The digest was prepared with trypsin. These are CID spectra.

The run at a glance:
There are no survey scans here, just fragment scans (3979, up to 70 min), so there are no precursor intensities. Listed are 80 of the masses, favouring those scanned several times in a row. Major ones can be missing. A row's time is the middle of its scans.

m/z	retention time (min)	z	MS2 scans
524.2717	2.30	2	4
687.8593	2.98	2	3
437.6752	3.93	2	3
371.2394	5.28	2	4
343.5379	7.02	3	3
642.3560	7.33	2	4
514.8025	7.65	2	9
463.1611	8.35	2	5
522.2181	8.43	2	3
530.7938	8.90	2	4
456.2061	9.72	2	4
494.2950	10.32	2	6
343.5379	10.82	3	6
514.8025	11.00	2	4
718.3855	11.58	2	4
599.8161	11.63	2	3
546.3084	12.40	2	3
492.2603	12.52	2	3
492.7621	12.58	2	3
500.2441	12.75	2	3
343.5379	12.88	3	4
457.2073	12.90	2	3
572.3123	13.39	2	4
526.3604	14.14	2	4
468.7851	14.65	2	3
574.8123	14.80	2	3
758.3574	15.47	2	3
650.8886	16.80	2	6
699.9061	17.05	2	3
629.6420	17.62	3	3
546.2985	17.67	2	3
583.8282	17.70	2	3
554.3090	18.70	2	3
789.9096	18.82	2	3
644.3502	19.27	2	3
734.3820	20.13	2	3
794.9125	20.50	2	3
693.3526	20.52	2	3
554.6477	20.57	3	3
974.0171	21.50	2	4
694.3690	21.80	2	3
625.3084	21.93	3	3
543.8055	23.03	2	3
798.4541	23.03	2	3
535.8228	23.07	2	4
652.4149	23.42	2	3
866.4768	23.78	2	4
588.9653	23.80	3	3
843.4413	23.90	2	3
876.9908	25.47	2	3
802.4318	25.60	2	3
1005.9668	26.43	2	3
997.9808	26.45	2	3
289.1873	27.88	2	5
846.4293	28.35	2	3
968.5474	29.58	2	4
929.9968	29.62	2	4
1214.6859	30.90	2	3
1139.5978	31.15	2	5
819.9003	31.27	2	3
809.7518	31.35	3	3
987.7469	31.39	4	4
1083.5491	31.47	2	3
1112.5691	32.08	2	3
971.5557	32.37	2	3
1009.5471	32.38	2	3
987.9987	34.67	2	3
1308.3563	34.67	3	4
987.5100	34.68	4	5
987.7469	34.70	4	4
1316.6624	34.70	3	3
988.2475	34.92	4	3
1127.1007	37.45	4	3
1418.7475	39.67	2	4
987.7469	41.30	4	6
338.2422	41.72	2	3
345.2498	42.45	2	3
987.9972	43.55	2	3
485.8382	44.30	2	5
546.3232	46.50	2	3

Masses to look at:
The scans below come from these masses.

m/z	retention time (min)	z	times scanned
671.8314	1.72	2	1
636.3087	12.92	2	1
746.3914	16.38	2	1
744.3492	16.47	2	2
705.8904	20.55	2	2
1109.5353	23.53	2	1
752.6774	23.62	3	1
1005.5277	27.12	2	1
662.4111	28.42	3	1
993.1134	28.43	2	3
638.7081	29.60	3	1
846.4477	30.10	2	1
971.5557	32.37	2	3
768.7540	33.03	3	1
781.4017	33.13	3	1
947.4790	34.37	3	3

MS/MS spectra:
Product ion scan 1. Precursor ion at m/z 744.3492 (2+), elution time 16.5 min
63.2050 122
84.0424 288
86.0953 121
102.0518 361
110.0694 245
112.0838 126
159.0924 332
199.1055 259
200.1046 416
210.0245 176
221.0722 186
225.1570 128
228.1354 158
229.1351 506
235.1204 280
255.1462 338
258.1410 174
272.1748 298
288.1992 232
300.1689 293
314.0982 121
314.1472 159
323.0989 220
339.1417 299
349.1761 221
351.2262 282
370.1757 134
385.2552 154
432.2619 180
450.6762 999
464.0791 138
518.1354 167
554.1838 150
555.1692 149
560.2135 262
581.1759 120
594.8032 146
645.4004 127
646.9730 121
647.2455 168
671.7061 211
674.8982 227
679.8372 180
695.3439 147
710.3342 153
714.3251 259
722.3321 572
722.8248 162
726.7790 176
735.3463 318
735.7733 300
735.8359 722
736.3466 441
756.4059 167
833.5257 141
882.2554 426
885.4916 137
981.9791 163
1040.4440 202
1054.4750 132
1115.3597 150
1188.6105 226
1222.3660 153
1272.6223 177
Ranking: not identified

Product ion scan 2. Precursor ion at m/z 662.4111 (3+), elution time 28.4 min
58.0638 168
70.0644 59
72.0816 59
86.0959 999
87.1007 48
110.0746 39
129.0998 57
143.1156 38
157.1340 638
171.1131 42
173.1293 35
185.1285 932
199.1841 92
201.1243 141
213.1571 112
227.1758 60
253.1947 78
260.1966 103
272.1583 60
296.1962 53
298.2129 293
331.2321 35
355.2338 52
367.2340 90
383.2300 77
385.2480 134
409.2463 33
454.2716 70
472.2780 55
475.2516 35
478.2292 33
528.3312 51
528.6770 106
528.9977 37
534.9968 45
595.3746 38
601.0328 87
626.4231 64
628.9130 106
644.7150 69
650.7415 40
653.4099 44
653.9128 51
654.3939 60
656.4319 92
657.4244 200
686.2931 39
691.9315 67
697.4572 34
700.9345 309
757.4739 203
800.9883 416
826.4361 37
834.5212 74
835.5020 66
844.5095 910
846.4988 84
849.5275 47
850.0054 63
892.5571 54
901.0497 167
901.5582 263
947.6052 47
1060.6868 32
Ranking:
* ALLSSLSGPVLLHAPVVALK (0.99)
Assignments: 70.0644 Imm-P | 72.0816 Imm-V | 86.0959 Imm-L/I | 87.1007 Imm-L/I M+1 | 157.1340 a2 | 171.1131 VA internal | 173.1293 LS-CO internal | 185.1285 b2 | 201.1243 LS internal | 227.1758 LL internal | 260.1966 y2 | 296.1962 PVV internal | 298.2129 b3 | 331.2321 y3 | 367.2340 b4-H2O | 385.2480 b4 | 409.2463 y8-NH3^2 | 454.2716 b5-H2O | 472.2780 b5 | 601.0328 y18^3 | 626.4231 y6 | 628.9130 y12^2 | 657.4244 y13^2 | 691.9315 y14-H2O^2 | 697.4572 y7 | 700.9345 y14^2 | 757.4739 y15^2 | 800.9883 y16^2 | 834.5212 y8 | 835.5020 y17-H2O^2 | 844.5095 y17^2 | 901.0497 y18^2 | 901.5582 y18^2 M+1 | 947.6052 y9 | 1060.6868 y10

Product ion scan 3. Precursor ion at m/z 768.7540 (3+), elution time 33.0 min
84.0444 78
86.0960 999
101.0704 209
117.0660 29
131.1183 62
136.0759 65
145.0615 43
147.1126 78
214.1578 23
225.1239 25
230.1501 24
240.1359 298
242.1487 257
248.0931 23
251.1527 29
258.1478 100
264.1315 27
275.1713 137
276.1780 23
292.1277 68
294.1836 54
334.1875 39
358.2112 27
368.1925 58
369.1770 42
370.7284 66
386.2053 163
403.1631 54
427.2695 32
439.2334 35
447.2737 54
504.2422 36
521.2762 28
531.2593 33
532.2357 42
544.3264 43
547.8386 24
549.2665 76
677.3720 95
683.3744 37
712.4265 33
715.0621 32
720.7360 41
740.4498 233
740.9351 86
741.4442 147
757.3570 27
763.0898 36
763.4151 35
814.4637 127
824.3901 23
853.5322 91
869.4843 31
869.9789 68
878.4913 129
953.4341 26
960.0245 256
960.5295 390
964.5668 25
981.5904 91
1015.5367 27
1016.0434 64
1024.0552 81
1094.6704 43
Ranking:
* GSLQYQFGSELLQLPVHLFK (0.99)
Assignments: 84.0444 Imm-E-H2O | 86.0960 Imm-L/I | 101.0704 Imm-Q | 117.0660 a2 | 136.0759 Imm-Y | 145.0615 b2 | 147.1126 y1 | 214.1578 LQ-CO internal | 230.1501 a3 | 240.1359 b3-H2O | 242.1487 LQ internal | 251.1527 HL internal | 258.1478 b3 | 292.1277 QY internal | 294.1836 y2 | 334.1875 PVH internal | 358.2112 a4 | 368.1925 b4-H2O | 369.1770 b4-NH3 | 370.7284 y6^2 | 386.2053 b4 | 427.2695 y7^2 | 447.2737 LPVH internal | 521.2762 a5 | 531.2593 b5-H2O | 532.2357 b5-NH3 | 544.3264 y4 | 547.8386 y9^2 | 549.2665 b5 | 712.4265 y12^2 | 720.7360 y18^3 | 740.4498 y6 | 740.9351 y13^2 | 763.0898 parent-NH3^3 | 814.4637 y14^2 | 824.3901 b7 | 853.5322 y7 | 869.4843 y15-H2O^2 | 869.9789 y15-NH3^2 | 878.4913 y15^2 | 960.0245 y16^2 | 960.5295 y16^2 M+1 | 964.5668 y8-NH3 | 981.5904 y8 | 1015.5367 y17-NH3^2 | 1016.0434 y17-NH3^2 M+1 | 1024.0552 y17^2 | 1094.6704 y9

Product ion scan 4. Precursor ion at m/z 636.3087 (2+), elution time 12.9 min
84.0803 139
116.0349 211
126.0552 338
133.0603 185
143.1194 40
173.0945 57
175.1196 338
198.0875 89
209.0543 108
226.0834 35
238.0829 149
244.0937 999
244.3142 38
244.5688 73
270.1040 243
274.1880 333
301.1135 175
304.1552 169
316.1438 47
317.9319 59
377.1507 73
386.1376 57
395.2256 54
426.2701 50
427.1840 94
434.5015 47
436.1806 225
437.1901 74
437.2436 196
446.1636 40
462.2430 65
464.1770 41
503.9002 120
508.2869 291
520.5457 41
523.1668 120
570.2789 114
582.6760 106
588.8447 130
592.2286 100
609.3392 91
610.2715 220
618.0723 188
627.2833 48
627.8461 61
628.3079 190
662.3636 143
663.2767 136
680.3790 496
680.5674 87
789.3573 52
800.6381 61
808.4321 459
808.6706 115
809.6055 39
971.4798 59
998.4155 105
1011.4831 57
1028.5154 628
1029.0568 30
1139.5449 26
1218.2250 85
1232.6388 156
Ranking:
* N[Deamidated]QGYQATAYVR (0.90)
* NQ[Deamidated]GYQATAYVR (0.10)
Assignments (top candidate): 175.1196 y1 | 226.0834 b2-H2O | 244.0937 b2 | 274.1880 y2 | 301.1135 b3 | 436.1806 a4 | 437.2436 y3 | 446.1636 b4-H2O | 464.1770 b4 | 508.2869 y4 | 570.2789 y10-NH3^2 | 592.2286 b5 | 609.3392 y5 | 662.3636 y6-H2O | 663.2767 b6 | 680.3790 y6 | 808.4321 y7 | 971.4798 y8 | 998.4155 b9 | 1011.4831 y9-NH3 | 1028.5154 y9 | 1139.5449 y10-NH3

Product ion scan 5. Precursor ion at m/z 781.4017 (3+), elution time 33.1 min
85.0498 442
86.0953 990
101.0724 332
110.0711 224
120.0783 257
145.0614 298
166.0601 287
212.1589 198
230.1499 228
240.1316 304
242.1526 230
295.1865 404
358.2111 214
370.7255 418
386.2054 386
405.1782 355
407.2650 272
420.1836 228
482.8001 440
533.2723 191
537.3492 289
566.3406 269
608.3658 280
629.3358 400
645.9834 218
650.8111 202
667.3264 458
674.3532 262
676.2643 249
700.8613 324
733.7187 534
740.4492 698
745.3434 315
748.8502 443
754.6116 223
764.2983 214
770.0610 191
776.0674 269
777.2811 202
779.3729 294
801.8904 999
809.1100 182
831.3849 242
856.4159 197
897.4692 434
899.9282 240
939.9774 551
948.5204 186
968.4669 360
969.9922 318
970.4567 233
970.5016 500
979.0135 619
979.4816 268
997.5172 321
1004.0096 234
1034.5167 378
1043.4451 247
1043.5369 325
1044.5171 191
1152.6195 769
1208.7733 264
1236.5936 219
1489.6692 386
Ranking:
* GSLQYQFGSELLQLPVHLFK + a potassium ion in place of a proton (+37.956 Da) (site open) (0.40)
Assignments: 86.0953 Imm-L/I | 101.0724 Imm-Q | 110.0711 Imm-H | 120.0783 Imm-F | 145.0614 b2 | 230.1499 a3 | 240.1316 b3-H2O | 358.2111 a4 | 370.7255 y6^2 | 386.2054 b4 | 407.2650 y3 | 533.2723 LQYQ internal | 740.4492 y6 | 897.4692 y15^2 | 968.4669 b17^2 | 969.9922 y16-H2O^2 | 970.5016 y16-NH3^2 | 979.0135 y16^2 | 1034.5167 y17-NH3^2 | 1489.6692 b13

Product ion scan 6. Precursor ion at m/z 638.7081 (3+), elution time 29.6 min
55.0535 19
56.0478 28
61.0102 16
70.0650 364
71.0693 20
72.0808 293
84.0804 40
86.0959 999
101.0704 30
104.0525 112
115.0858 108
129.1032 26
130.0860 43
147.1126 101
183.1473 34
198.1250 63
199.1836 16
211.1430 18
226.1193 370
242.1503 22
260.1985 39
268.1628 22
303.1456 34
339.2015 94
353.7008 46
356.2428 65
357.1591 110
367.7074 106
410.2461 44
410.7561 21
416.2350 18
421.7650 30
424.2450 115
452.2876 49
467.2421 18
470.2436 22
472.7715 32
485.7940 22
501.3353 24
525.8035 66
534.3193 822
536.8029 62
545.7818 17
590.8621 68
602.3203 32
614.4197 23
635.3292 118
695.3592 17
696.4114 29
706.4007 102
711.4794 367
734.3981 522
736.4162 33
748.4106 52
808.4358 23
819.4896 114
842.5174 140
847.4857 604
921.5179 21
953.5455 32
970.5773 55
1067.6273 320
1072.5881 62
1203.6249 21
Ranking:
* YRFPAVLPQMPLQLIK (0.99)
Assignments: 70.0650 Imm-P | 71.0693 Imm-P M+1 | 72.0808 Imm-V | 84.0804 Imm-K-NH3 | 86.0959 Imm-L/I | 101.0704 Imm-Q | 104.0525 Imm-M | 129.1032 y1-H2O | 130.0860 y1-NH3 | 147.1126 y1 | 198.1250 PQ-CO internal | 211.1430 LP internal | 226.1193 PQ internal | 242.1503 LQ internal | 260.1985 y2 | 303.1456 b2-NH3 | 339.2015 LPQ internal | 356.2428 y6^2 | 357.1591 PQM internal | 367.7074 b6^2 | 421.7650 y7^2 | 424.2450 b7^2 | 452.2876 PLQL internal | 467.2421 b3 | 470.2436 LPQM internal | 472.7715 b8^2 | 485.7940 y8^2 | 501.3353 y4 | 525.8035 y9-NH3^2 | 534.3193 y9^2 | 536.8029 b9^2 | 590.8621 y10^2 | 602.3203 b10^2 | 614.4197 y5 | 635.3292 b5 | 695.3592 PQMPLQ internal | 706.4007 a6 | 711.4794 y6 | 734.3981 b6 | 819.4896 a7 | 842.5174 y7 | 847.4857 b7 | 953.5455 y8-NH3 | 970.5773 y8 | 1067.6273 y9 | 1072.5881 b9 | 1203.6249 b10

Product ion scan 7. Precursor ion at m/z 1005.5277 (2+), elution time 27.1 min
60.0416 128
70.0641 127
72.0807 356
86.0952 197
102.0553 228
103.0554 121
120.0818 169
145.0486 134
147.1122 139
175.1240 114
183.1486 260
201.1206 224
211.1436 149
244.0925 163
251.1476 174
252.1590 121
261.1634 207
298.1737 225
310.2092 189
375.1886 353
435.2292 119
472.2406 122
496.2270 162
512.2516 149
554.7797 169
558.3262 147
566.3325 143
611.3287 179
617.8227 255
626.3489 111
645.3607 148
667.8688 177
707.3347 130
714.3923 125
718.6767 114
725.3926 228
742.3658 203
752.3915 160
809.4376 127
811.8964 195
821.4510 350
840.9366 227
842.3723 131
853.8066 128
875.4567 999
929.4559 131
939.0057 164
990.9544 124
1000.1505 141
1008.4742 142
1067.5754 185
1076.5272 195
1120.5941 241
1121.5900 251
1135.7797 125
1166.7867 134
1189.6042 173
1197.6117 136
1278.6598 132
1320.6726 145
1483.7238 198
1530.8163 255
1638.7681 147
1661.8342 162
Ranking:
* FLPISSSSAADIPVHIQID (0.98)
Assignments: 70.0641 Imm-P | 72.0807 Imm-V | 86.0952 Imm-L/I | 120.0818 Imm-F | 261.1634 b2 | 298.1737 PIS internal | 375.1886 y3 | 472.2406 PISSS internal | 558.3262 b5 | 645.3607 b6 | 714.3923 b7-H2O | 809.4376 b16-H2O^2 | 821.4510 y7 | 875.4567 y17^2 | 939.0057 b18^2 | 1076.5272 b11 | 1120.5941 y10 | 1121.5900 y10 M+1 | 1189.6042 b12 | 1278.6598 y12

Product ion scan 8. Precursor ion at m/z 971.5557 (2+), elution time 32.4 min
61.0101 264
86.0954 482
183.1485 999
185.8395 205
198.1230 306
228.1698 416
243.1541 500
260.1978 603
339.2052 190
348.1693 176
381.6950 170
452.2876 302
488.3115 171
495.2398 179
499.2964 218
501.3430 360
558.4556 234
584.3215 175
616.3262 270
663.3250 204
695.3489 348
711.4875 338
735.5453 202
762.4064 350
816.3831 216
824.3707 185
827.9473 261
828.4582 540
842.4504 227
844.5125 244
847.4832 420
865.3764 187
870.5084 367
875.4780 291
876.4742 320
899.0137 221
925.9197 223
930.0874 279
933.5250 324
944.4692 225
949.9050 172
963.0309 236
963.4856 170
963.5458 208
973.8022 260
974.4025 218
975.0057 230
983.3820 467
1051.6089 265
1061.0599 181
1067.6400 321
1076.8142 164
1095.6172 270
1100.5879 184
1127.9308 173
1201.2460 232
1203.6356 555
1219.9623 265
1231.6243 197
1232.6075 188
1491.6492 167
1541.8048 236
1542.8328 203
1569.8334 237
Against scan 6, the neutral mass is about 27.99 Da heavier. Shared peaks include that scan's y2, y4, y6 and y9. Shifted by that mass: that scan's b3 to 495.2398, b5 to 663.3250, b6 to 762.4064, b7 to 875.4780, b9 to 1100.5879.
Ranking:
* [Formyl]-YRFPAVLPQMPLQLIK (0.65)
Assignments: 86.0954 Imm-L/I | 260.1978 y2 | 339.2052 LPQ internal | 348.1693 b2 | 452.2876 PLQL internal | 495.2398 b3 | 501.3430 y4 | 616.3262 b10^2 | 663.3250 b5 | 711.4875 y6 | 762.4064 b6 | 847.4832 a7 | 875.4780 b7 | 876.4742 b7 M+1 | 963.0309 parent-NH3^2 | 1067.6400 y9 | 1100.5879 b9 | 1203.6356 a10 | 1231.6243 b10 | 1569.8334 b13

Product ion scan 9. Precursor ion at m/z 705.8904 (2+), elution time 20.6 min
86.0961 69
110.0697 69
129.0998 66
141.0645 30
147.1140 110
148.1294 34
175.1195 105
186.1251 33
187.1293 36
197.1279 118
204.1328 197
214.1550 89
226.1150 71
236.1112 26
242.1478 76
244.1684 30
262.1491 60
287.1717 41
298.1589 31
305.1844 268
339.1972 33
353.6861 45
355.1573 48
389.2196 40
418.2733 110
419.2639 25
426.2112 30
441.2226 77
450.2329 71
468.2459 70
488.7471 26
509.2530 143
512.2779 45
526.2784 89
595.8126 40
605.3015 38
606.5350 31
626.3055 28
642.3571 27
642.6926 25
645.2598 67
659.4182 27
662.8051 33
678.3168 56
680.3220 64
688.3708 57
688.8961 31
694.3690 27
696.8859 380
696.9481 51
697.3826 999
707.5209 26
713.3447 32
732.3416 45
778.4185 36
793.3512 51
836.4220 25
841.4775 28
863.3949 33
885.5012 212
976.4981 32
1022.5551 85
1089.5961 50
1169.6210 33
Ranking:
* QLFHPEQLITGK (0.99)
Assignments: 86.0961 Imm-L/I | 110.0697 Imm-H | 147.1140 y1 | 186.1251 y2-H2O | 204.1328 y2 | 214.1550 a2 | 242.1478 b2 | 287.1717 y3-H2O | 305.1844 y3 | 389.2196 b3 | 418.2733 y4 | 468.2459 PEQL internal | 488.7471 b8-NH3^2 | 509.2530 b4-NH3 | 526.2784 b4 | 595.8126 b10-NH3^2 | 659.4182 y6 | 696.8859 parent-H2O^2 | 697.3826 parent-NH3^2 | 863.3949 b7-NH3 | 885.5012 y8 | 976.4981 b8-NH3 | 1022.5551 y9 | 1169.6210 y10

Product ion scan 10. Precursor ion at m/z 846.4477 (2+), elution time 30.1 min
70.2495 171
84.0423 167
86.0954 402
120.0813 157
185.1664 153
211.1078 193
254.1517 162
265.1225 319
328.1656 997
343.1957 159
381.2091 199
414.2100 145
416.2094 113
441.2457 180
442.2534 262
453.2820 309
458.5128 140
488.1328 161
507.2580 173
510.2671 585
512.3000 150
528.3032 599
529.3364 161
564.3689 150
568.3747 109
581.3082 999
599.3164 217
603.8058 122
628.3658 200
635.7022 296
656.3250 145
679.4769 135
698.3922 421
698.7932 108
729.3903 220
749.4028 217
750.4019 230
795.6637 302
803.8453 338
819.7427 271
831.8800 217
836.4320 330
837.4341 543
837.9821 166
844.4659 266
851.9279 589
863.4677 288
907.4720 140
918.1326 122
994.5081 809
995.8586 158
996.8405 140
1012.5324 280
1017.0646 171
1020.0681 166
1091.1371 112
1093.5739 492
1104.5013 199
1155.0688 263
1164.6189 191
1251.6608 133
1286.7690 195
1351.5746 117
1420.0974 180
Ranking:
* [Formyl]-WLLSAVSASGTTETLK (0.90)
Assignments: 86.0954 Imm-L/I | 328.1656 b2 | 441.2457 b3 | 510.2671 b4-H2O | 581.3082 b5-H2O | 599.3164 b5 | 698.3922 b6 | 749.4028 y7 | 836.4320 y8 | 837.4341 parent-H2O^2 | 907.4720 y9 | 994.5081 y10 | 1093.5739 y11 | 1164.6189 y12 | 1251.6608 y13

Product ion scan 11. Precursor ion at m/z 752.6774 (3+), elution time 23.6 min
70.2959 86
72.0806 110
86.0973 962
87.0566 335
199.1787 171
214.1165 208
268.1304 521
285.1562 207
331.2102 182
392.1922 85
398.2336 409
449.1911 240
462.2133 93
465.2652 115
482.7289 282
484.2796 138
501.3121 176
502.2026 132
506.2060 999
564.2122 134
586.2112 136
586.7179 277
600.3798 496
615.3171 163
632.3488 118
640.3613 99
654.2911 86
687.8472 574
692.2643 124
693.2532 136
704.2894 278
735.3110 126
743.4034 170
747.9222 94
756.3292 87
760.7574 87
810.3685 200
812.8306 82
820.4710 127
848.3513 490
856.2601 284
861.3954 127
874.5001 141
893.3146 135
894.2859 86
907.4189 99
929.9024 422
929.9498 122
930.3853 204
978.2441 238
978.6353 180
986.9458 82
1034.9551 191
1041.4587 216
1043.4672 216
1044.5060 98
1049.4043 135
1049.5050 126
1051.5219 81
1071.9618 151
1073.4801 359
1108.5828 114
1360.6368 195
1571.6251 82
Ranking:
* IGNIYAPEDC[Carbamidomethyl]PDLC[Carbamidomethyl]VNIVR, carrying a potassium ion in place of a proton (+37.956 Da) at an undetermined site (0.90)
Assignments: 72.0806 Imm-V | 86.0973 Imm-L/I | 268.1304 b3-NH3 | 285.1562 b3 | 398.2336 b4 | 484.2796 y4-NH3 | 501.3121 y4 | 600.3798 y5 | 615.3171 b6-NH3 | 632.3488 b6 | 812.8306 y13^2 | 848.3513 y14^2 | 929.9024 y15^2 | 1034.9551 y17-NH3^2 | 1043.4672 y17^2 | 1071.9618 y18^2 | 1360.6368 y11

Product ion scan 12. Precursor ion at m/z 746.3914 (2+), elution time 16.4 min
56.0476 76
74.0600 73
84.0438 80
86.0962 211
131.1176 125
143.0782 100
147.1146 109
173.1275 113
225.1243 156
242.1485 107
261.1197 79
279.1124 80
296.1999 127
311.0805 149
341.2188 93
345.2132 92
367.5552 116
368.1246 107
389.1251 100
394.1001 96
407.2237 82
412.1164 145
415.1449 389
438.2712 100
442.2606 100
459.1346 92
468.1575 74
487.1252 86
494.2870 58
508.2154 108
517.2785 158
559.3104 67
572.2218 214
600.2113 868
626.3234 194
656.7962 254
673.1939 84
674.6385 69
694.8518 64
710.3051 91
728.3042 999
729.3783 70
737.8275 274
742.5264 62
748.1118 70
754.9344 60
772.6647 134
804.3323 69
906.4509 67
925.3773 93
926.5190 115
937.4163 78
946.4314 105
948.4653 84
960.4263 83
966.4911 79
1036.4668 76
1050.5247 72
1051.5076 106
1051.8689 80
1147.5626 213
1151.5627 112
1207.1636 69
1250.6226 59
Ranking:
* IQVTIQAGDQAPTK with a sodium ion in place of a proton (+21.982 Da) (unlocalised) (0.90)
Assignments: 74.0600 Imm-T | 84.0438 Imm-Q-NH3 | 86.0962 Imm-L/I | 147.1146 y1 | 225.1243 b2-NH3 | 242.1485 b2 | 341.2188 b3 | 345.2132 y3 | 442.2606 b4 | 937.4163 y9 | 948.4653 b9 | 1050.5247 y10 | 1147.5626 b11 | 1151.5627 y11 | 1250.6226 y12

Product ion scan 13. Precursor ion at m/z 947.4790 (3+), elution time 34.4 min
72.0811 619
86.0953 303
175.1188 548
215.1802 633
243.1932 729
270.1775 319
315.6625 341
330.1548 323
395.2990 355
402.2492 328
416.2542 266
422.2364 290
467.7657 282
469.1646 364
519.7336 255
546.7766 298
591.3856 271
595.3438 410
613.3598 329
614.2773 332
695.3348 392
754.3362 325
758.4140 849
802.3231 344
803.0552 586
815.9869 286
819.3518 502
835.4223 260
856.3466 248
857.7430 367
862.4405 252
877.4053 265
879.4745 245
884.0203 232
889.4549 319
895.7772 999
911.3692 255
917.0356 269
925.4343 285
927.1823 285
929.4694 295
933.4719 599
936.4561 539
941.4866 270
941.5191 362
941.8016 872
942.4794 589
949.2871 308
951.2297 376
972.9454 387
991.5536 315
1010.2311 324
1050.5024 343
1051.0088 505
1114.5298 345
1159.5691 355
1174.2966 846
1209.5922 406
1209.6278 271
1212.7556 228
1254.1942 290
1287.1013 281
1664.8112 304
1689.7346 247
Ranking:
* [Carbamyl]-IIETLQHIVLNNQQDFHDDVSYR (0.40)
Assignments: 72.0811 Imm-V | 86.0953 Imm-L/I | 175.1188 y1 | 270.1775 b2 | 519.7336 y8^2 | 595.3438 b5-H2O | 613.3598 b5 | 754.3362 y6 | 819.3518 y13^2 | 857.7430 y21^3 | 925.4343 y15^2 | 941.8016 parent-NH3^3 | 972.9454 y16-H2O^2 | 991.5536 b8 | 1050.5024 y17^2 | 1051.0088 y17^2 M+1 | 1114.5298 y18^2

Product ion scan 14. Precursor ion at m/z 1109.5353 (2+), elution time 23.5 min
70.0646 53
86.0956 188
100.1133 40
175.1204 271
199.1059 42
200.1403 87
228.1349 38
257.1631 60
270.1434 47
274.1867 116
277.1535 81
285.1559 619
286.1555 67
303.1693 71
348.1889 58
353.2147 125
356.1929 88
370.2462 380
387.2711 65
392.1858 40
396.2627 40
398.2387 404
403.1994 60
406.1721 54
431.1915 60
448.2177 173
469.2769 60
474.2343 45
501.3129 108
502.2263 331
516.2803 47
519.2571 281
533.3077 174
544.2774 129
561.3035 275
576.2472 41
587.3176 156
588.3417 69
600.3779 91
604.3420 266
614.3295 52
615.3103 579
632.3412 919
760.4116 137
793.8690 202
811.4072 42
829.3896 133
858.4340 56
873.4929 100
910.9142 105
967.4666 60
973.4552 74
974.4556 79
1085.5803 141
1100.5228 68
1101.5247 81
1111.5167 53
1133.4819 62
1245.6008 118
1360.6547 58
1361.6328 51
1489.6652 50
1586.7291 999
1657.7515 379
Relative to scan 11, the neutral mass is about 37.95 Da lighter. Recurring here: scan 11's b3, b4, b6, y4, y5 and y11. Moved by the same mass, divided by the ion's charge: that scan's y13^2 to 793.8690, y14^2 to 829.3896, y15^2 to 910.9142.
Ranking:
* IGNIYAPEDC[Carbamidomethyl]PDLC[Carbamidomethyl]VNIVR (0.99)
Assignments: 70.0646 Imm-P | 86.0956 Imm-L/I | 175.1204 y1 | 200.1403 NI-CO internal | 228.1349 NI internal | 257.1631 a3 | 274.1867 y2 | 277.1535 IY internal | 285.1559 b3 | 348.1889 IYA internal | 370.2462 y3-NH3 | 387.2711 y3 | 398.2387 b4 | 448.2177 GNIY internal | 501.3129 y4 | 533.3077 a5 | 544.2774 b5-NH3 | 561.3035 b5 | 600.3779 y5 | 604.3420 a6 | 614.3295 b6-H2O | 615.3103 b6-NH3 | 632.3412 b6 | 760.4116 y6 | 793.8690 y13^2 | 829.3896 y14^2 | 858.4340 b8 | 873.4929 y7 | 910.9142 y15^2 | 967.4666 y16^2 | 973.4552 b9 | 974.4556 b9 M+1 | 1085.5803 y9 | 1100.5228 parent-H2O^2 | 1133.4819 b10 | 1245.6008 y10 | 1360.6547 y11 | 1489.6652 y12 | 1586.7291 y13 | 1657.7515 y14

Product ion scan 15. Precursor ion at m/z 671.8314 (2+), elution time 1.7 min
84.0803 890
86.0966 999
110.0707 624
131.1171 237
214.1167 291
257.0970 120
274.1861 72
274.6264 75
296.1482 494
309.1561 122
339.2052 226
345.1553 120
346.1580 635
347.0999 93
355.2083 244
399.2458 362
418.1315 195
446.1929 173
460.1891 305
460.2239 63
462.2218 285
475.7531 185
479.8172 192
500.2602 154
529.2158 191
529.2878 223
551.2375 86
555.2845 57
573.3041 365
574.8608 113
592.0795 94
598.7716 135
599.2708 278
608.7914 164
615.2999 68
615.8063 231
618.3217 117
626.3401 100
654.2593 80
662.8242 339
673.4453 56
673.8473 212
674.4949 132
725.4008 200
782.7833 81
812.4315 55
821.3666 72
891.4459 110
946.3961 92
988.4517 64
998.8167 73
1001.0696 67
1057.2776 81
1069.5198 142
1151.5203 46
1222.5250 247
Ranking:
* LC[Carbamidomethyl]ADASVRN[Deamidated]AHK (0.98)
Assignments: 84.0803 Imm-K-NH3 | 86.0966 Imm-L/I | 110.0707 Imm-H | 345.1553 b3 | 347.0999 C[Carbamidomethyl]AD internal | 355.2083 y3 | 460.1891 b4 | 598.7716 b11^2 | 615.2999 y11^2 | 626.3401 y5 | 662.8242 parent-H2O^2 | 725.4008 y6 | 812.4315 y7 | 988.4517 b9 | 1069.5198 y10

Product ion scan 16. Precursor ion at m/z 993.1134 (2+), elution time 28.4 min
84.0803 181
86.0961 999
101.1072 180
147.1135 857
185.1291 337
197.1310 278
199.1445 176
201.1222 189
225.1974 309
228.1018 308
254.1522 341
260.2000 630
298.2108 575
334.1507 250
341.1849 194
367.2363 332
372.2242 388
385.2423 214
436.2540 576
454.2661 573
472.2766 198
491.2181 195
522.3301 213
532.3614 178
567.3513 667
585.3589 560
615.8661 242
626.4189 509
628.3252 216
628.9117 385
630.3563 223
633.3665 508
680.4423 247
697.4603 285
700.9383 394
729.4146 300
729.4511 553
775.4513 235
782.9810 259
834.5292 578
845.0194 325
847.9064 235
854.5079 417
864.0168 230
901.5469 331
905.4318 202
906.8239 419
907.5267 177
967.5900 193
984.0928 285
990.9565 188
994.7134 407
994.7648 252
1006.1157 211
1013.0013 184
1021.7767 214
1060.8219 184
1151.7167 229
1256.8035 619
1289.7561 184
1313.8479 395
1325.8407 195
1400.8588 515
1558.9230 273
Same neutral mass as scan 2, at another charge and at about the same time. The peaks in common include that scan's b4, b5, y2, y6, y7, y8, y12^2 and y14^2.
Ranking:
* ALLSSLSGPVLLHAPVVALK (0.99)
Assignments: 84.0803 Imm-K-NH3 | 86.0961 Imm-L/I | 101.1072 Imm-K | 147.1135 y1 | 185.1291 b2 | 199.1445 VV internal | 201.1222 LS internal | 254.1522 GPV internal | 260.2000 y2 | 298.2108 b3 | 341.1849 SGPV internal | 367.2363 b4-H2O | 385.2423 b4 | 454.2661 b5-H2O | 472.2766 b5 | 522.3301 y10-NH3^2 | 567.3513 b6-H2O | 585.3589 b6 | 626.4189 y6 | 628.9117 y12^2 | 680.4423 y7-NH3 | 697.4603 y7 | 700.9383 y14^2 | 729.4146 b8 | 834.5292 y8 | 854.5079 b18-H2O^2 | 907.5267 b10-H2O | 984.0928 parent-H2O^2 | 1151.7167 b12 | 1256.8035 y12 | 1313.8479 y13 | 1400.8588 y14

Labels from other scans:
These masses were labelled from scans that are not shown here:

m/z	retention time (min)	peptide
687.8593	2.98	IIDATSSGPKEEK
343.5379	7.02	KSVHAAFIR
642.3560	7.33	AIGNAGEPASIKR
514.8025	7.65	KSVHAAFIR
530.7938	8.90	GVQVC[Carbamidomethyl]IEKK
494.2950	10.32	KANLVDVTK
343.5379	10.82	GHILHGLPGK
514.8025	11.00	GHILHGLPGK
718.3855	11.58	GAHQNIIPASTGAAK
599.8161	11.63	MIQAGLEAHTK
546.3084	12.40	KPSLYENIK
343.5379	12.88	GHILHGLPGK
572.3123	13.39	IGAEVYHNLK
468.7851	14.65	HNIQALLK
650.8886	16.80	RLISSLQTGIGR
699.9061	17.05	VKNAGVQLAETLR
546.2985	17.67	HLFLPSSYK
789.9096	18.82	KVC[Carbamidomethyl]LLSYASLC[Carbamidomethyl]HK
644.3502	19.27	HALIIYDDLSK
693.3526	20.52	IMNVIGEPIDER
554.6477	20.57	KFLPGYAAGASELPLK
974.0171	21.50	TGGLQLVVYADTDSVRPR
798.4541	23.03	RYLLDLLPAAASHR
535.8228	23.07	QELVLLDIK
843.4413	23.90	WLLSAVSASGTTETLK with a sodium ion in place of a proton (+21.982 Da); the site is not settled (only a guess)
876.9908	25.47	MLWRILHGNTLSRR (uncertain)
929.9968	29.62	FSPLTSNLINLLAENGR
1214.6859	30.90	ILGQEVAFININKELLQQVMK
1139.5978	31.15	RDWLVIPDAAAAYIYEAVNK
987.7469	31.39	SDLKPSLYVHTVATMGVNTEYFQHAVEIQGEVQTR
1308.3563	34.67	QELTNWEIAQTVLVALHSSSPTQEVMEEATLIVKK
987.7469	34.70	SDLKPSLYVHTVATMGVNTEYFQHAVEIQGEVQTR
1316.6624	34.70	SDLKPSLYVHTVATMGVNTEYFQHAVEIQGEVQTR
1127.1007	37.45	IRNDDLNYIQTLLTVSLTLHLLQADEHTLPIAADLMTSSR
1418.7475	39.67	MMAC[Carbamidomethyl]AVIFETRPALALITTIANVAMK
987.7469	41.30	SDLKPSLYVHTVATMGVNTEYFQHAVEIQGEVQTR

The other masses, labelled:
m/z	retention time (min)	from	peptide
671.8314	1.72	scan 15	LC[Carbamidomethyl]ADASVRN[Deamidated]AHK
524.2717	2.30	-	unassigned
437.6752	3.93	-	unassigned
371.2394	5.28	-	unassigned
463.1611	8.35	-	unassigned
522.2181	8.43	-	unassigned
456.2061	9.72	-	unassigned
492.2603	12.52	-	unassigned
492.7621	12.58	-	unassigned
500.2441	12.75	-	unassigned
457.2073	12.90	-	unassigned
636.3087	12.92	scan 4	N[Deamidated]QGYQATAYVR (site uncertain)
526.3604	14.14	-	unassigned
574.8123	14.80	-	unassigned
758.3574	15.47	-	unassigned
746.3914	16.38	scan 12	IQVTIQAGDQAPTK with a sodium ion in place of a proton (+21.982 Da); the site is not settled
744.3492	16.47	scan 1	unassigned
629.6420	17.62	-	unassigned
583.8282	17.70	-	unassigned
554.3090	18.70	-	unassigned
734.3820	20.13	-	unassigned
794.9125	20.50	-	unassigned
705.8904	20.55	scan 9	QLFHPEQLITGK
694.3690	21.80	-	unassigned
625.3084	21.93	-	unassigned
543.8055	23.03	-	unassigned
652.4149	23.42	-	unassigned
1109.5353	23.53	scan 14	IGNIYAPEDC[Carbamidomethyl]PDLC[Carbamidomethyl]VNIVR
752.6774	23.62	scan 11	IGNIYAPEDC[Carbamidomethyl]PDLC[Carbamidomethyl]VNIVR plus a potassium ion in place of a proton (+37.956 Da), site not determined
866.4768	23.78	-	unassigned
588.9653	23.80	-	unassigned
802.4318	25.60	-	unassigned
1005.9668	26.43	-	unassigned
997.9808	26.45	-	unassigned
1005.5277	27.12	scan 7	FLPISSSSAADIPVHIQID
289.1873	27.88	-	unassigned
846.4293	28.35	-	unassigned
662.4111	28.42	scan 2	ALLSSLSGPVLLHAPVVALK
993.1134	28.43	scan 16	ALLSSLSGPVLLHAPVVALK
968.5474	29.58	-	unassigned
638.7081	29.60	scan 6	YRFPAVLPQMPLQLIK
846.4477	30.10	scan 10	[Formyl]-WLLSAVSASGTTETLK
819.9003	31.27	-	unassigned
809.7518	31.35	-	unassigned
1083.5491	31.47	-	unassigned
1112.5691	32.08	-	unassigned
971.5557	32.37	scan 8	[Formyl]-YRFPAVLPQMPLQLIK (uncertain)
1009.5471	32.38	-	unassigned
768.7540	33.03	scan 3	GSLQYQFGSELLQLPVHLFK
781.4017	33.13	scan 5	GSLQYQFGSELLQLPVHLFK plus a potassium ion in place of a proton (+37.956 Da), site not determined (only a guess)
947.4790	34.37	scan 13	[Carbamyl]-IIETLQHIVLNNQQDFHDDVSYR (only a guess)
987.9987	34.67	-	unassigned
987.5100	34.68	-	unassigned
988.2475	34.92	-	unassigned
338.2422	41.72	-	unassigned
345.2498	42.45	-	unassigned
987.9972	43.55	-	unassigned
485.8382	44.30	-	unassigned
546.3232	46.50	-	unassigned